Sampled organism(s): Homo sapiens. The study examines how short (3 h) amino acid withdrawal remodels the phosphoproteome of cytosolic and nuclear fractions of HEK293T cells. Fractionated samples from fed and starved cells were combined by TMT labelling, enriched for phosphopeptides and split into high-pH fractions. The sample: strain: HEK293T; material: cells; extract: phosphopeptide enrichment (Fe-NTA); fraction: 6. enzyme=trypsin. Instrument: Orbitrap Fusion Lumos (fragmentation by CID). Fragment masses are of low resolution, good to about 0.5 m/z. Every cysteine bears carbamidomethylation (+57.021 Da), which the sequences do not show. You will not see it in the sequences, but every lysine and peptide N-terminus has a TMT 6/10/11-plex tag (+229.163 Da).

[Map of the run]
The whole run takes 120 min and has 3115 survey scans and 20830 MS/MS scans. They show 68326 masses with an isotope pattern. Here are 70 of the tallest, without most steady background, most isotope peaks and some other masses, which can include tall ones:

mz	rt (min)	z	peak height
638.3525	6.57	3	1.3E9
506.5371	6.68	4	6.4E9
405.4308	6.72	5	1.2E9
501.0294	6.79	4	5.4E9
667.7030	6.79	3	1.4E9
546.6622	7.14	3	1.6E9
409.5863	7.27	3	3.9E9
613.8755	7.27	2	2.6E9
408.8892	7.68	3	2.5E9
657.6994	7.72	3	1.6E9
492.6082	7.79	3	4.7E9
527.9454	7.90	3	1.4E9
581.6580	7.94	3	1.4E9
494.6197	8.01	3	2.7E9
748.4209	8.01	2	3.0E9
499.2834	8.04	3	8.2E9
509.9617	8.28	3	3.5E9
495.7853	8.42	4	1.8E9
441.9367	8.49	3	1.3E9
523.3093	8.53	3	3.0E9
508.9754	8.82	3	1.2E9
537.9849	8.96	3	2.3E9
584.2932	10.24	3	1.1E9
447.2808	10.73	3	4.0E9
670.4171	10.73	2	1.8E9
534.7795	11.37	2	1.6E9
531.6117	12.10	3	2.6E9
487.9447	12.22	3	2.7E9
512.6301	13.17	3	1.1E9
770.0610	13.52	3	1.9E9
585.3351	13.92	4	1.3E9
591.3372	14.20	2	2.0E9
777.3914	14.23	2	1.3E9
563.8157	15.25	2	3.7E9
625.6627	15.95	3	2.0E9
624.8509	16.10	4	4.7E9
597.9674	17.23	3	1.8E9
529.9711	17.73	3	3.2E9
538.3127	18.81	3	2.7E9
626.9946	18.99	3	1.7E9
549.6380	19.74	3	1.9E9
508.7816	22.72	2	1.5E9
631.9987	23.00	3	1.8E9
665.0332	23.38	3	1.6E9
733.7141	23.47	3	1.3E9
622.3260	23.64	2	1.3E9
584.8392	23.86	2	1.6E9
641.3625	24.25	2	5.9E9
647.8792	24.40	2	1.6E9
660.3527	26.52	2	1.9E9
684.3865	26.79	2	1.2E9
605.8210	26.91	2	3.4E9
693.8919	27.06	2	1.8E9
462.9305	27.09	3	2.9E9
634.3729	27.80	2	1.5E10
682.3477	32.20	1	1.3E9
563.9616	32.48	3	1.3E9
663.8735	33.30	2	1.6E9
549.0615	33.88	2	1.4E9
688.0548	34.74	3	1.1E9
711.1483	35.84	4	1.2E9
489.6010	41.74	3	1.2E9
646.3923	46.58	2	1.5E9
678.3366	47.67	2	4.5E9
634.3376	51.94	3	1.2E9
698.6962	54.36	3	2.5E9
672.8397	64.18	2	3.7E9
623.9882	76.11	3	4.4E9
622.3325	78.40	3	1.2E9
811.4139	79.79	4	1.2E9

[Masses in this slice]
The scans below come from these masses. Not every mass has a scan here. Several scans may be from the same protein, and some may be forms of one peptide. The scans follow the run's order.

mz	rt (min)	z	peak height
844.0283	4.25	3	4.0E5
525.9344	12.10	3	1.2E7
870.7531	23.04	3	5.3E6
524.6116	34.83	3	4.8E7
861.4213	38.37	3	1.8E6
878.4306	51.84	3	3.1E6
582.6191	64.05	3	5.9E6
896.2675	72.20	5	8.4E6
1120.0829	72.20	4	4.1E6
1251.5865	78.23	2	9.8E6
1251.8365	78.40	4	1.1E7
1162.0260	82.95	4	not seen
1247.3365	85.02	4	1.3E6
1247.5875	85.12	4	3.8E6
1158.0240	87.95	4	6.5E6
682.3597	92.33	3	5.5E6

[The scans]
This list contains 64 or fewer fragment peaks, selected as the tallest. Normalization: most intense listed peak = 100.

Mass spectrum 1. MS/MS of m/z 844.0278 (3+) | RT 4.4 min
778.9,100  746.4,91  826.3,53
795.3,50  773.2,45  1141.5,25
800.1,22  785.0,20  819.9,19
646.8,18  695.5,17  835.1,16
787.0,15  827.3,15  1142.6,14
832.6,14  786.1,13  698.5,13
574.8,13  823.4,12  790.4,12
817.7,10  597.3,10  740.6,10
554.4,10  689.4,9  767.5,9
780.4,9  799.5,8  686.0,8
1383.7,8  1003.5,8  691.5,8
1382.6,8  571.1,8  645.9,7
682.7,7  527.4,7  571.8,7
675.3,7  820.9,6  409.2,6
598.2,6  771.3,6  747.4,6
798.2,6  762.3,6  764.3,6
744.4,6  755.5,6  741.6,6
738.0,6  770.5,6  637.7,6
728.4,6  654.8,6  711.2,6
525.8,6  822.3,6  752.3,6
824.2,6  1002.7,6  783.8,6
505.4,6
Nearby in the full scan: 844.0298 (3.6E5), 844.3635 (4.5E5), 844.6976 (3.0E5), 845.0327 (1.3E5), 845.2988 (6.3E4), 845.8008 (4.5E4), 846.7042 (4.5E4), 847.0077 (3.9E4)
Annotation: y3 = 409.2 | y9-98^2 = 525.8 | y9^2 = 574.8 | y11^2 = 646.8 | y6-98 = 689.4 | y12^2 = 695.5 | b13^2 = 740.6 | y13^2 = 752.3 | y14-18^2 or y6 = 787.0 | y15-98^2 = 790.4 | b15-98^2 = 823.4 | b9 = 1141.5 | b9 M+1 = 1142.6 | b12 = 1382.6 | b12 M+1 = 1383.7
Peptide: HSTPSNSSNPSGPPS[Phospho]PNS[Phospho]PHR (confident, 98%)
From: Serine/threonine-protein kinase MRCK beta (CDC42BPB, Q9Y5S2)

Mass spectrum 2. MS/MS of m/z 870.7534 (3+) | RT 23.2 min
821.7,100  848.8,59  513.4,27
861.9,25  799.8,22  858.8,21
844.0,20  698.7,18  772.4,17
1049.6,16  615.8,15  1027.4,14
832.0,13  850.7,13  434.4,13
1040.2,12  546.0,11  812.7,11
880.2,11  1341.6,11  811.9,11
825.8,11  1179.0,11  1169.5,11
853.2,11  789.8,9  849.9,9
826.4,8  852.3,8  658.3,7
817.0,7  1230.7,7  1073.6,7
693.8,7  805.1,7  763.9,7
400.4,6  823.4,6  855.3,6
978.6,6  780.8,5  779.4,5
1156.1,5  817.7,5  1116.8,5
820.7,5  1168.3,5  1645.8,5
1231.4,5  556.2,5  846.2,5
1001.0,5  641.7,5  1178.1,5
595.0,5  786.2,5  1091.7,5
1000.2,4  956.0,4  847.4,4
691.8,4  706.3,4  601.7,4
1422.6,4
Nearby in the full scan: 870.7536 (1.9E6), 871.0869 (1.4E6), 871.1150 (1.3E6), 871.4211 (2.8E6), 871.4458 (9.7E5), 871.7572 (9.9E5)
Annotation: y7^2 = 434.4 | y4 = 513.4 | b4 = 706.3 | y16-98^2 = 817.0 | b15-98^2 = 823.4 | a6 = 852.3 | b6 = 880.2 | b18-98^2 = 1001.0 | b18^2 = 1049.6 | b21-98^2 = 1169.5 | b12 = 1422.6 | b15-98 = 1645.8
Peptide: TSQCSSPSLSASPGS[Phospho]PTRPQIR (likely, 75%)
From: Zinc finger E-box-binding homeobox 1 (ZEB1, P37275), if the peptide is right

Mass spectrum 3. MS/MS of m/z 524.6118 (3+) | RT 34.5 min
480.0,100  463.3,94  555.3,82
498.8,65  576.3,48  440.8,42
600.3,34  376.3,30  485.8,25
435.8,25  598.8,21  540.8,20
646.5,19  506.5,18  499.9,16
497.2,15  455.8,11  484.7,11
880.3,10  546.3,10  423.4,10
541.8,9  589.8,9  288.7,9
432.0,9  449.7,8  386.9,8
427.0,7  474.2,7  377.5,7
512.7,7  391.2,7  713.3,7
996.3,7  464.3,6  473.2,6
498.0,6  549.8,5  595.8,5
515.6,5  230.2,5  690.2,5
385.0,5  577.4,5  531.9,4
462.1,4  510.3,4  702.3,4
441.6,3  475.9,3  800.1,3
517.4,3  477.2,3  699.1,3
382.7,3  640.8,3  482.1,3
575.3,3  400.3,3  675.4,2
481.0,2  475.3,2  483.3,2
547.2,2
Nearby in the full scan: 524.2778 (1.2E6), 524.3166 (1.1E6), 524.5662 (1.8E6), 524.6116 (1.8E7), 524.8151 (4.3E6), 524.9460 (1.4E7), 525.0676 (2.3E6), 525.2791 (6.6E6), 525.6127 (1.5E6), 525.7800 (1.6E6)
Annotation: y3^2 = 288.7 | y1 = 376.3 | y1 M+1 = 377.5 | y5^2 = 386.9 | b6-98^2 = 400.3 | y2 = 463.3 | y2 M+1 = 464.3 | b7^2 = 498.8 | b8-98^2 = 506.5 | b3 = 546.3 | b3 M+1 = 547.2 | b9-98^2 = 549.8 | b8^2 = 555.3 | y3 = 576.3 | y3 M+1 = 577.4 | b9-18^2 = 589.8 | b9^2 = 598.8 | y4 = 675.4 | b5-98 = 702.3 | b4 = 713.3 | b6-17 = 880.3 | b7 = 996.3
Peptide: MANS[Phospho]SPVLSK (possible, 60%) / MANSS[Phospho]PVLSK (possible, 40%)
From: Pre-mRNA-splicing factor CWC25 homolog (CWC25, Q9NXE8)

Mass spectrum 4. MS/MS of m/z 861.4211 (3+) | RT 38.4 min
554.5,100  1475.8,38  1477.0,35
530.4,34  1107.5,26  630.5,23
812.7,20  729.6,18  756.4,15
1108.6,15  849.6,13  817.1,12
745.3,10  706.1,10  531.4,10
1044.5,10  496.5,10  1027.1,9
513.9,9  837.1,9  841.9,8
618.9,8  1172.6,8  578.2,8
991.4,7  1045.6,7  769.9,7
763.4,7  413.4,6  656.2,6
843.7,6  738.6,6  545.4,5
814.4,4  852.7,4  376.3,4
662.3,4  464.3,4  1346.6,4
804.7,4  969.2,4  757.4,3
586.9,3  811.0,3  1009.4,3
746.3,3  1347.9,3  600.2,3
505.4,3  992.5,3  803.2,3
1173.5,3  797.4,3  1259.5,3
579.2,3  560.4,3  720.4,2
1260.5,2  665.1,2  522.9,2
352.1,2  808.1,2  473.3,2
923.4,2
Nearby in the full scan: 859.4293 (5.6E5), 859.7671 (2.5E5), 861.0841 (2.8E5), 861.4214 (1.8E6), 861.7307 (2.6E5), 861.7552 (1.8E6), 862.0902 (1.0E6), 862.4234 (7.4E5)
Annotation: y1 = 376.3 | y3 = 530.4 | y3 M+1 = 531.4 | y8^2 = 554.5 | b3 = 560.4 | b4-17 = 600.2 | y9^2 = 618.9 | b10^2 = 630.5 | y10^2 = 662.3 | y11^2 = 706.1 | b5 = 745.3 | b5 M+1 = 746.3 | y5 = 756.4 | y5 M+1 = 757.4 | y12^2 = 769.9 | y6 = 923.4 | y8-98 = 1009.4 | b17^2 = 1027.1 | b8 = 1044.5 | b8 M+1 = 1045.6 | y8 = 1107.5 | y8 M+1 = 1108.6 | b9 = 1172.6 | b9 M+1 = 1173.5 | b10 = 1259.5 | b10 M+1 = 1260.5 | b11 = 1346.6 | b12 = 1475.8
Peptide: MQAGQISVQSSEPSS[Phospho]PEPGK (probable, 90%) / MQAGQISVQSSEPS[Phospho]SPEPGK (unlikely, 5%)
From: Zinc finger E-box-binding homeobox 1 (ZEB1, P37275)

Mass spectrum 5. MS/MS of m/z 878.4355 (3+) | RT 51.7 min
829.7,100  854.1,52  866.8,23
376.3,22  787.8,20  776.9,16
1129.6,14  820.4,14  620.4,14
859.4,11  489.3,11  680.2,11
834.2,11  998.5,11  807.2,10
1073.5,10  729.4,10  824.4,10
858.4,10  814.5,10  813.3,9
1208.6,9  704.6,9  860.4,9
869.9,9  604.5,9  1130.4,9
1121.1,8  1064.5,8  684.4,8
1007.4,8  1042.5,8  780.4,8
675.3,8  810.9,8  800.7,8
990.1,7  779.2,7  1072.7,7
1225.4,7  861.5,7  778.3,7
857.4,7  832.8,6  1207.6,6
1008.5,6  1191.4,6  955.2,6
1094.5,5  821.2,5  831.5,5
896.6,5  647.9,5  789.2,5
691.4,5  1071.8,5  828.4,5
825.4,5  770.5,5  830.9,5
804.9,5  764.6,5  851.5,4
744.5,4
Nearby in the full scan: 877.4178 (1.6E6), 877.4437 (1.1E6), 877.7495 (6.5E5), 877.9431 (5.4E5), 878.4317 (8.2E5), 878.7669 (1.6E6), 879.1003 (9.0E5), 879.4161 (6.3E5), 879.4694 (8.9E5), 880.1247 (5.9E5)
Annotation: y1 = 376.3 | y2 = 489.3 | y3 = 620.4 | b11-18^2 = 647.9 | b4 = 680.2 | y4 = 691.4 | y11^2 or b12-18^2 = 704.6 | b13^2 = 770.5 | b14-18^2 = 804.9 | y15^2 = 869.9 | b18-18^2 = 998.5 | y8 = 1094.5 | b20^2 = 1129.6 | b10-18 = 1207.6 | y9 = 1208.6 | b10 = 1225.4
Peptide: SS[Phospho]PVSQGSSVSLNSNDSAMLK (likely, 70%) / SSPVS[Phospho]QGSSVSLNSNDSAMLK (unlikely, 10%) / SSPVSQGS[Phospho]SVSLNSNDSAMLK (unlikely, 5%) / S[Phospho]SPVSQGSSVSLNSNDSAMLK (unlikely, 5%)
From: Signal-induced proliferation-associated 1-like protein 1 (SIPA1L1, O43166)

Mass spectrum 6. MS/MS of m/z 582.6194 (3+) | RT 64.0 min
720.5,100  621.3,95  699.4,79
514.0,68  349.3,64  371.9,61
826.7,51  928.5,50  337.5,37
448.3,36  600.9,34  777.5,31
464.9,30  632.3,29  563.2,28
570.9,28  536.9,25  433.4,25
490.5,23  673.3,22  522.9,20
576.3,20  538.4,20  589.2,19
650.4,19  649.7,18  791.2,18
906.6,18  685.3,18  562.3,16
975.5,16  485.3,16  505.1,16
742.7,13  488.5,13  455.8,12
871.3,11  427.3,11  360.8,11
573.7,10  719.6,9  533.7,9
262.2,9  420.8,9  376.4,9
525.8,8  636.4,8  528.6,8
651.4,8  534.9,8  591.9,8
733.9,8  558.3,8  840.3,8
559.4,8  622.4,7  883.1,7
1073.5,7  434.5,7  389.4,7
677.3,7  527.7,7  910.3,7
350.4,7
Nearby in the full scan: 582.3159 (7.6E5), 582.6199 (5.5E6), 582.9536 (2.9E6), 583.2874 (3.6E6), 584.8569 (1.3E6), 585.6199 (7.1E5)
Annotation: y2 = 262.2 | y6^2 = 337.5 | y3 = 349.3 | y3 M+1 = 350.4 | y7-98^2 = 371.9 | b5^2 = 389.4 | y7^2 = 420.8 | y4 = 448.3 | y9-98^2 = 464.9 | y8^2 = 485.3 | b7-98^2 = 488.5 | b2 = 490.5 | y9^2 = 514.0 | b8-98^2 = 536.9 | y5-18 = 558.3 | y10^2 = 563.2 | y5 = 576.3 | b9-98^2 = 600.9 | b3 = 621.3 | b3 M+1 = 622.4 | y6 = 673.3 | b10^2 = 699.4 | b4 = 720.5 | b11-18^2 = 733.9 | b5 = 777.5 | y7 = 840.3 | b6 = 906.6 | b7-98 = 975.5 | b7 = 1073.5
Peptide: IFMVGES[Phospho]PQVSSR (confident, 99%)
From: DNA helicase B (HELB, Q8NG08)

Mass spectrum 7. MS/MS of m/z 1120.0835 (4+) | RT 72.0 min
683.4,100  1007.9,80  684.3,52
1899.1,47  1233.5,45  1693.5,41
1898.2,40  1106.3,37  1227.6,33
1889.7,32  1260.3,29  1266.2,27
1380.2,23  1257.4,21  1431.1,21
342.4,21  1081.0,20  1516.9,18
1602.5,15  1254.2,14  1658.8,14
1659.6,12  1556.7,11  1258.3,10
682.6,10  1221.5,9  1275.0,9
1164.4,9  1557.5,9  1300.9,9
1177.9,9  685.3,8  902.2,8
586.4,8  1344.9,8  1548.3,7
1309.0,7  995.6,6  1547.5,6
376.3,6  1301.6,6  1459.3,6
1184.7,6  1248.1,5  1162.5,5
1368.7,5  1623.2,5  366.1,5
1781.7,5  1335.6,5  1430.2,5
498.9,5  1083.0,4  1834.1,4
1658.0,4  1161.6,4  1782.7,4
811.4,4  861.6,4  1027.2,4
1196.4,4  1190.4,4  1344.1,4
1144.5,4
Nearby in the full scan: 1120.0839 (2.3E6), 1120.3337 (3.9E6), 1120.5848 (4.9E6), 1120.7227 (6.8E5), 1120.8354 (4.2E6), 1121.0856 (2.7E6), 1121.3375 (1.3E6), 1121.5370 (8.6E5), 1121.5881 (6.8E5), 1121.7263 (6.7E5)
Annotation: y4^2 = 342.4 | y1 = 376.3 | y3 = 586.4 | y4 = 683.4 | y7 = 995.6 | b15^2 or y25^3 = 1007.9 | y19-98^2 = 1027.2 | y8-18 = 1144.5 | b18^2 = 1164.4 | y9-98 = 1177.9 | y32^3 = 1233.5 | b20-18^2 = 1248.1 | b20^2 = 1257.4 | b21^2 = 1300.9 | b22^2 = 1344.1 | b23^2 = 1380.2 | b24^2 = 1430.2 | b29^2 = 1658.8 | b32^2 = 1834.1
Peptide: QPTQPPPLPAAEAEKPESSVSSATGDGNLS[Phospho]PSQPPLK (probable, 85%)
From: Zinc finger E-box-binding homeobox 1 (ZEB1, P37275)

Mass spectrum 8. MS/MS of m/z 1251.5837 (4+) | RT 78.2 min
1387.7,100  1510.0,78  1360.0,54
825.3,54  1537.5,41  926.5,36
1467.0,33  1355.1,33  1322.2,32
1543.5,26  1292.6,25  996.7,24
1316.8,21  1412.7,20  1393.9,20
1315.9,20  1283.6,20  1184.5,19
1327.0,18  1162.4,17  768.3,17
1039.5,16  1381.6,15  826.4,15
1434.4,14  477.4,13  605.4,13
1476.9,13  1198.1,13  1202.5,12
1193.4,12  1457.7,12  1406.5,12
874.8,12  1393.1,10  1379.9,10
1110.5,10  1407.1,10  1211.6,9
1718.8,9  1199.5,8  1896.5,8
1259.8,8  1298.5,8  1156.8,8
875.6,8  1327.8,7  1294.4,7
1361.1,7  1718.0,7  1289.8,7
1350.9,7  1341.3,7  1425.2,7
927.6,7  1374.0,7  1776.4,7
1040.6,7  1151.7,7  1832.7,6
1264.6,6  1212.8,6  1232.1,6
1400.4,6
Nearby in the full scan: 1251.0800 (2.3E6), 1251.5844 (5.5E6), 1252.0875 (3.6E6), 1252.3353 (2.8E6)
Annotation: y2 = 477.4 | y3 = 605.4 | y4 = 768.3 | y5 = 825.3 | y5 M+1 = 826.4 | b9^2 = 874.8 | y6 = 926.5 | b11^2 = 996.7 | y7 = 1039.5 | y7 M+1 = 1040.6 | y8 = 1110.5 | b23-98^3 = 1151.7 | b14^2 = 1162.4 | b23^3 = 1184.5 | y9-18 = 1193.4 | y9 = 1211.6 | y9 M+1 = 1212.8 | b25-98^3 = 1232.1 | b25^3 = 1264.6 | b27^3 = 1322.2 | b16^2 or b28-98^3 = 1327.0 | b28^3 = 1360.0 | b22^2 = 1718.0 | b24^2 = 1832.7 | b25^2 = 1896.5
Peptide: KKGELM[Oxidation]ENDQDAMEYS[Phospho]S[Phospho]EEEEVDLQTALTGYQTK isolated at M+1 (possible, 40%) / KKGELM[Oxidation]ENDQDAMEY[Phospho]SS[Phospho]EEEEVDLQTALTGYQTK isolated at M+1 (unlikely, 15%) / KKGELM[Oxidation]EN[Deamidated]DQDAMEY[Phospho]SS[Phospho]EEEEVDLQTALTGYQTK (unlikely, 15%) / KKGELM[Oxidation]ENDQDAMEY[Phospho]S[Phospho]SEEEEVDLQTALTGYQTK isolated at M+1 (unlikely, 10%)
From: Probable ATP-dependent RNA helicase DDX46 (DDX46, Q7L014), if the peptide is right

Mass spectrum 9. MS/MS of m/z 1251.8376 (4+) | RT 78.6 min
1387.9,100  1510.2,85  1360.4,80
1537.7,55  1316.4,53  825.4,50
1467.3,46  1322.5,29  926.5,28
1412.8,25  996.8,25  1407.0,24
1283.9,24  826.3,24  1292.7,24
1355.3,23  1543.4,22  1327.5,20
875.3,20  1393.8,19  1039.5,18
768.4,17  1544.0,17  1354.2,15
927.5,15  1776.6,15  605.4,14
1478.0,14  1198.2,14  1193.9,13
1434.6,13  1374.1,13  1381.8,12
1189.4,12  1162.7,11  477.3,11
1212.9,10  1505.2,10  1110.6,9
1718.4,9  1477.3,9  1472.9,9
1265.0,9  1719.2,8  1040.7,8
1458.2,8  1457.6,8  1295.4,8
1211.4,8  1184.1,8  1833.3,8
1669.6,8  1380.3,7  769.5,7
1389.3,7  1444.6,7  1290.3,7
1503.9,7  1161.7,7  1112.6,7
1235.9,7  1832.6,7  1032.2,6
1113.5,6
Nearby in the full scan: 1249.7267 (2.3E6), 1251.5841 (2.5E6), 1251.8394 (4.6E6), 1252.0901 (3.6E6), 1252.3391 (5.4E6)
Annotation: y2 = 477.3 | y3 = 605.4 | y4 = 768.4 | y4 M+1 = 769.5 | y5 = 825.4 | y5 M+1 = 826.3 | b9^2 = 875.3 | y6 = 926.5 | y6 M+1 = 927.5 | b11^2 = 996.8 | b12^2 = 1032.2 | y7 = 1039.5 | y7 M+1 = 1040.7 | y8 = 1110.6 | b4-18 = 1112.6 | b24-98^3 = 1189.4 | y9 = 1211.4 | y33^3 = 1472.9 | b33^3 = 1543.4 | b22-98^2 = 1669.6 | b22^2 = 1718.4 | b24^2 = 1832.6
Peptide: KKGELM[Oxidation]ENDQDAMEYS[Phospho]S[Phospho]EEEEVDLQTALTGYQTK isolated at M+2 (possible, 45%) / KKGELM[Oxidation]ENDQDAMEYS[Phospho]SEEEEVDLQT[Phospho]ALTGYQTK isolated at M+2 (unlikely, 15%) / KKGELM[Oxidation]ENDQDAMEYSS[Phospho]EEEEVDLQT[Phospho]ALTGYQTK isolated at M+2 (unlikely, 15%) / KKGELM[Oxidation]ENDQDAMEY[Phospho]SS[Phospho]EEEEVDLQTALTGYQTK isolated at M+2 (unlikely, 10%)
From: Probable ATP-dependent RNA helicase DDX46 (DDX46, Q7L014), if the peptide is right

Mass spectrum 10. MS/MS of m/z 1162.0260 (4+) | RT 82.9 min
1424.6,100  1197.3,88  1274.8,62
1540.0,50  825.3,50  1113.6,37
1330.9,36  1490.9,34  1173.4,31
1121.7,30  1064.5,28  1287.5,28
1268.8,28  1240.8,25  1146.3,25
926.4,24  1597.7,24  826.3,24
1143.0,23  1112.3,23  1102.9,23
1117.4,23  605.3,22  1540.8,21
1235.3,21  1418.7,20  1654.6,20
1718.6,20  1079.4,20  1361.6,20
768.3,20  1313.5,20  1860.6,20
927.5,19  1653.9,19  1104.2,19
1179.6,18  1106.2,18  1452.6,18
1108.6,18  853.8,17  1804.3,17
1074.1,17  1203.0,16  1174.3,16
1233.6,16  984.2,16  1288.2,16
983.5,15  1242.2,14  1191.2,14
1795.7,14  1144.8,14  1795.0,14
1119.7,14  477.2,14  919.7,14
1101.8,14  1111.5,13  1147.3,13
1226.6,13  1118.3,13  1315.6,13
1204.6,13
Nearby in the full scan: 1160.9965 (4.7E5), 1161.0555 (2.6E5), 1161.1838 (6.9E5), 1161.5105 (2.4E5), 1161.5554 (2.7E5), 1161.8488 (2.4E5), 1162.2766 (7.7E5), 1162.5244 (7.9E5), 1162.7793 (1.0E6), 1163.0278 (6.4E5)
Annotation: y2 = 477.2 | y3 = 605.3 | y4 = 768.3 | y5 = 825.3 | y5 M+1 = 826.3 | y6 = 926.4 | b13^2 = 983.5 | b15^2 = 1108.6 | b16-98^2 = 1143.0 | b21-18^2 or b21-17^2 = 1490.9 | b27^2 = 1860.6
Peptide: KGELM[Oxidation]ENDQDAMEYSS[Phospho]EEEEVDLQT[Phospho]ALTGYQTK (unlikely, 30%) / KGELM[Oxidation]ENDQDAMEYS[Phospho]SEEEEVDLQT[Phospho]ALTGYQTK (unlikely, 15%) / KGELM[Oxidation]ENDQDAMEYS[Phospho]S[Phospho]EEEEVDLQTALTGYQTK (unlikely, 10%) / KGELM[Oxidation]ENDQDAMEYSS[Phospho]EEEEVDLQTALT[Phospho]GYQTK (unlikely, 10%)
From: Probable ATP-dependent RNA helicase DDX46 (DDX46, Q7L014), if the peptide is right

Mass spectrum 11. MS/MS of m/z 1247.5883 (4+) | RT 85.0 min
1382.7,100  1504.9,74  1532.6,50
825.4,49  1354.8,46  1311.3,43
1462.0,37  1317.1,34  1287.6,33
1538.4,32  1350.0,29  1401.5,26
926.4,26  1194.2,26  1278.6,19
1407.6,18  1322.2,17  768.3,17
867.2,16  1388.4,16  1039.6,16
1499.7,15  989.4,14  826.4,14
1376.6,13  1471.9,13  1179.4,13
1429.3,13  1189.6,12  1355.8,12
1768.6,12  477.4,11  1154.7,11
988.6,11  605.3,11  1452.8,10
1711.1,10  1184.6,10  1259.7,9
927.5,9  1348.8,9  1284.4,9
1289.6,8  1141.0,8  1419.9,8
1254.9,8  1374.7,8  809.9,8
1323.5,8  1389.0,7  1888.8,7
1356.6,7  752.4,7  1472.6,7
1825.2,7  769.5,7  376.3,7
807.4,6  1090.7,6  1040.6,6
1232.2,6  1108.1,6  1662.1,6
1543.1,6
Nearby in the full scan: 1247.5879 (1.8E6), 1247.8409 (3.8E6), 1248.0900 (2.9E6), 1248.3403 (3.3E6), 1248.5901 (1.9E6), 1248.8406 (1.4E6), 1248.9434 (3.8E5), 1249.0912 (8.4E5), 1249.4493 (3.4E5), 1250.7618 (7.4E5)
Annotation: y1 = 376.3 | y2 = 477.4 | y3 = 605.3 | b7^2 = 752.4 | y4 = 768.3 | y4 M+1 = 769.5 | y5-18 = 807.4 | b8^2 = 809.9 | y5 = 825.4 | y5 M+1 = 826.4 | y6 = 926.4 | y6 M+1 = 927.5 | b11^2 or b19-98^3 = 989.4 | y7 = 1039.6 | y7 M+1 = 1040.6 | b22^3 = 1141.0 | b14^2 = 1154.7 | b23^3 = 1179.4 | b27-98^3 = 1284.4 | b27^3 = 1317.1 | b28-98^3 = 1322.2 | b28^3 = 1354.8 | b6 = 1374.7 | b29^3 = 1388.4 | b30^3 = 1407.6 | y11 = 1452.8 | b32-98^3 = 1471.9 | b19^2 = 1532.6 | b33^3 = 1538.4 | b22-98^2 = 1662.1 | b22^2 = 1711.1 | b23^2 = 1768.6 | b24^2 = 1825.2 | b25^2 = 1888.8
Peptide: KKGELMEN[Deamidated]DQDAMEYS[Phospho]S[Phospho]EEEEVDLQTALTGYQTK (unlikely, 30%) / KKGELMENDQDAMEYS[Phospho]S[Phospho]EEEEVDLQTALTGYQTK isolated at M+1 (unlikely, 20%) / KKGELMENDQDAMEYS[Phospho]SEEEEVDLQT[Phospho]ALTGYQTK isolated at M+1 (unlikely, 15%) / KKGELMENDQDAMEYSS[Phospho]EEEEVDLQT[Phospho]ALTGYQTK isolated at M+1 (unlikely, 15%)
From: Probable ATP-dependent RNA helicase DDX46 (DDX46, Q7L014), if the peptide is right

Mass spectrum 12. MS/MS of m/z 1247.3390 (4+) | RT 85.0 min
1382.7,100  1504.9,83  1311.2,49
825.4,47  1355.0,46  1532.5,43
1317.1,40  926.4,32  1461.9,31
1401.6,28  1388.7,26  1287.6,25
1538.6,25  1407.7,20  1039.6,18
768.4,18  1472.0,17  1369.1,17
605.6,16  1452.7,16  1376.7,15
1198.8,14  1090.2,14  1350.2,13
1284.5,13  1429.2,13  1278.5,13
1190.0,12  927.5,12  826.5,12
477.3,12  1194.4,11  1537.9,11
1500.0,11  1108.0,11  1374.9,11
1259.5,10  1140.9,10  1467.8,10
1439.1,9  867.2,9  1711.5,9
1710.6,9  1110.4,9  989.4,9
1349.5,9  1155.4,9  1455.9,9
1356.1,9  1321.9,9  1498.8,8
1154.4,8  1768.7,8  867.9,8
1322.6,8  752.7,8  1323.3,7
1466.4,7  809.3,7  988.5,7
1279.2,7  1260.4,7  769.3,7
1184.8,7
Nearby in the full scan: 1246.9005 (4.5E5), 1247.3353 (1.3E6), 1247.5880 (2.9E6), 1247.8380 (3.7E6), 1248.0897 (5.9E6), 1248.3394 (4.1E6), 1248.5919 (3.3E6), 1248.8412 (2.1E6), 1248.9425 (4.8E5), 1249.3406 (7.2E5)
Annotation: y2 = 477.3 | b7^2 = 752.7 | y4 = 768.4 | y4 M+1 = 769.3 | b8^2 = 809.3 | y5 = 825.4 | y5 M+1 = 826.5 | b9^2 = 867.2 | y6 = 926.4 | y6 M+1 = 927.5 | b11^2 = 988.5 | y7 = 1039.6 | y8 = 1110.4 | b14^2 = 1154.4 | y19^2 or b25^3 = 1259.5 | y10-17 = 1322.6 | b6 = 1374.9 | y11 = 1452.7 | b33^3 = 1537.9 | b22^2 = 1710.6
Peptide: KKGELMENDQDAMEYS[Phospho]S[Phospho]EEEEVDLQTALTGYQTK (possible, 40%) / KKGELMENDQDAMEYSS[Phospho]EEEEVDLQT[Phospho]ALTGYQTK (unlikely, 25%) / KKGELMENDQDAMEYS[Phospho]SEEEEVDLQT[Phospho]ALTGYQTK (unlikely, 10%) / KKGELMENDQDAMEY[Phospho]SS[Phospho]EEEEVDLQTALTGYQTK (unlikely, 10%)
From: Probable ATP-dependent RNA helicase DDX46 (DDX46, Q7L014)

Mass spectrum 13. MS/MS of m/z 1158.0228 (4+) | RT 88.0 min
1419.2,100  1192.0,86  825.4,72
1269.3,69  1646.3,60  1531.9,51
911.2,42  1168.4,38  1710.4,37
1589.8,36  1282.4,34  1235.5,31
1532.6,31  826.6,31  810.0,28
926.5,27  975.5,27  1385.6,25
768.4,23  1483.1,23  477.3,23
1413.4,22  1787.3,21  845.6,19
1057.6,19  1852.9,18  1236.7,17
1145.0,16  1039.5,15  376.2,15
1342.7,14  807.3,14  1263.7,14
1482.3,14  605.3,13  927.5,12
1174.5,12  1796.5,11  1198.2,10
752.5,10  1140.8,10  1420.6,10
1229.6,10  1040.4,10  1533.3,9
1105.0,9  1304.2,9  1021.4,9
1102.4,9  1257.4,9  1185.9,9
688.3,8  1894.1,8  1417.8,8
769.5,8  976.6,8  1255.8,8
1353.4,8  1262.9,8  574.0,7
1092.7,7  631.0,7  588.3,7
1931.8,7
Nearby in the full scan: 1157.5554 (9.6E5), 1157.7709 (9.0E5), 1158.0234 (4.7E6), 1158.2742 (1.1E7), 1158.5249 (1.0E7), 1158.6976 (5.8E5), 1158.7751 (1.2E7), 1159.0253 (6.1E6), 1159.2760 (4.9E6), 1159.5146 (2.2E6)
Annotation: y1 = 376.2 | y2 = 477.3 | b6^2 = 574.0 | y3-17 = 588.3 | y3 = 605.3 | b7^2 = 631.0 | b8^2 = 688.3 | b9^2 = 752.5 | y4 = 768.4 | y4 M+1 = 769.5 | y5-18 = 807.3 | b10^2 = 810.0 | y5 = 825.4 | b11^2 = 845.6 | b12^2 = 911.2 | y6 = 926.5 | y6 M+1 = 927.5 | b13^2 = 975.5 | y7 = 1039.5 | y7 M+1 = 1040.4 | b15^2 = 1140.8 | b18-98^2 = 1304.2 | b18^2 = 1353.4 | b19^2 = 1417.8 | b20^2 = 1482.3 | b21-98^2 = 1483.1 | b21^2 = 1531.9
Peptide: KGELMENDQDAMEYS[Phospho]S[Phospho]EEEEVDLQTALTGYQTK (possible, 55%) / KGELMENDQDAMEY[Phospho]SS[Phospho]EEEEVDLQTALTGYQTK (unlikely, 15%) / KGELMENDQDAMEY[Phospho]S[Phospho]SEEEEVDLQTALTGYQTK (unlikely, 10%) / KGELMENDQDAMEYSS[Phospho]EEEEVDLQT[Phospho]ALTGYQTK (unlikely, 10%)
From: Probable ATP-dependent RNA helicase DDX46 (DDX46, Q7L014)

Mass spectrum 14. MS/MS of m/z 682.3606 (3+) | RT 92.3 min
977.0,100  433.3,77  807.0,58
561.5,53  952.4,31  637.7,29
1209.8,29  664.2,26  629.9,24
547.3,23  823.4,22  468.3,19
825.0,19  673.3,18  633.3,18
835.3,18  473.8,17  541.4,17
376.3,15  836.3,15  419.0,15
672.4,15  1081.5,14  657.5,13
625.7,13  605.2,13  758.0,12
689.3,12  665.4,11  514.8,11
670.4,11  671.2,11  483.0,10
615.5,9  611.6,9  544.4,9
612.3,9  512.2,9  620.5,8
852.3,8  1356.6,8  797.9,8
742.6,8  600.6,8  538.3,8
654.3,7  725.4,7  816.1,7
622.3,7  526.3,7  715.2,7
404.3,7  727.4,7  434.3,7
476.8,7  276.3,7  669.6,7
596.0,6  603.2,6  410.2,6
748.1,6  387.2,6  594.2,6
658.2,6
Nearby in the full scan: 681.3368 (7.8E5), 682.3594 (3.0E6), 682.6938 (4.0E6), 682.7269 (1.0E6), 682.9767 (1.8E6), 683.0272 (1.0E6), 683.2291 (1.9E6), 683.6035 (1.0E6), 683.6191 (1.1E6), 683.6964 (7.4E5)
Annotation: y1 = 376.3 | y5^2 = 419.0 | y2 = 433.3 | y2 M+1 = 434.3 | b6^2 = 476.8 | y6^2 = 483.0 | y7-18^2 = 538.3 | b7^2 = 541.4 | y3-17 = 544.4 | y7^2 = 547.3 | y3 = 561.5 | b8^2 = 605.2 | b9-98^2 = 629.9 | y4-17 = 672.4 | y4 = 689.3 | b5-98 = 725.4 | b11-98^2 = 758.0 | b11-18^2 = 797.9 | b11^2 = 807.0 | b5 = 823.4 | b12^2 = 835.3 | y12^2 = 852.3 | b6 = 952.4 | b7 = 1081.5 | b9 = 1356.6
Peptide: ISS[Phospho]LLEEQFQQGK (possible, 55%) / IS[Phospho]SLLEEQFQQGK (possible, 40%)
From: Small ribosomal subunit protein eS8 (RPS8, P62241)

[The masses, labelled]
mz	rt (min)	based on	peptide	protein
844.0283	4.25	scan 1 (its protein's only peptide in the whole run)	HSTPSNSSNPSGPPS[Phospho]PNS[Phospho]PHR	CDC42BPB (rests on one peptide)
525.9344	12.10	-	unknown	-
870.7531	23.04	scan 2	TSQCSSPSLSASPGS[Phospho]PTRPQIR (uncertain)	ZEB1, if the peptide is right
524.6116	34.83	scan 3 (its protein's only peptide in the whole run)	MANS[Phospho]SPVLSK (site uncertain)	CWC25 (rests on one peptide)
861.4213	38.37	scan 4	MQAGQISVQSSEPSS[Phospho]PEPGK (site uncertain)	ZEB1
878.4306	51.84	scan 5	SS[Phospho]PVSQGSSVSLNSNDSAMLK (site uncertain)	SIPA1L1
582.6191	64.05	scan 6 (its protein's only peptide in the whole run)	IFMVGES[Phospho]PQVSSR	HELB (rests on one peptide)
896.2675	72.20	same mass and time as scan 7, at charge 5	QPTQPPPLPAAEAEKPESSVSSATGDGNLS[Phospho]PSQPPLK	ZEB1
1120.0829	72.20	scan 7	QPTQPPPLPAAEAEKPESSVSSATGDGNLS[Phospho]PSQPPLK	ZEB1
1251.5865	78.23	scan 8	KKGELM[Oxidation]ENDQDAMEYS[Phospho]S[Phospho]EEEEVDLQTALTGYQTK isolated at M+1 (only a guess)	DDX46, if the peptide is right
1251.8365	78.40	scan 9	KKGELM[Oxidation]ENDQDAMEYS[Phospho]S[Phospho]EEEEVDLQTALTGYQTK isolated at M+2 (only a guess)	DDX46, if the peptide is right
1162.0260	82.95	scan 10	KGELM[Oxidation]ENDQDAMEYSS[Phospho]EEEEVDLQT[Phospho]ALTGYQTK (only a guess)	DDX46, if the peptide is right
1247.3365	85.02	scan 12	KKGELMENDQDAMEYS[Phospho]S[Phospho]EEEEVDLQTALTGYQTK (site uncertain)	DDX46
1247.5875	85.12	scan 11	KKGELMEN[Deamidated]DQDAMEYS[Phospho]S[Phospho]EEEEVDLQTALTGYQTK (only a guess)	DDX46, if the peptide is right
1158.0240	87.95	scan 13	KGELMENDQDAMEYS[Phospho]S[Phospho]EEEEVDLQTALTGYQTK (site uncertain)	DDX46
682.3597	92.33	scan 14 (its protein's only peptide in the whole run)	ISS[Phospho]LLEEQFQQGK (site uncertain)	RPS8 (rests on one peptide)

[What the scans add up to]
- Scans 4 and 7: 2 peptides of Zinc finger E-box-binding homeobox 1 (ZEB1, P37275). These scans cover residues 554-590 and 632-651 of its 1124 residues. Scan 2 may belong here too.
- Scans 12 and 13: 2 peptides of Probable ATP-dependent RNA helicase DDX46 (DDX46, Q7L014). These scans cover residues 280-313 of its 1031 residues. Scans 8, 9, 10 and 11 may belong here too.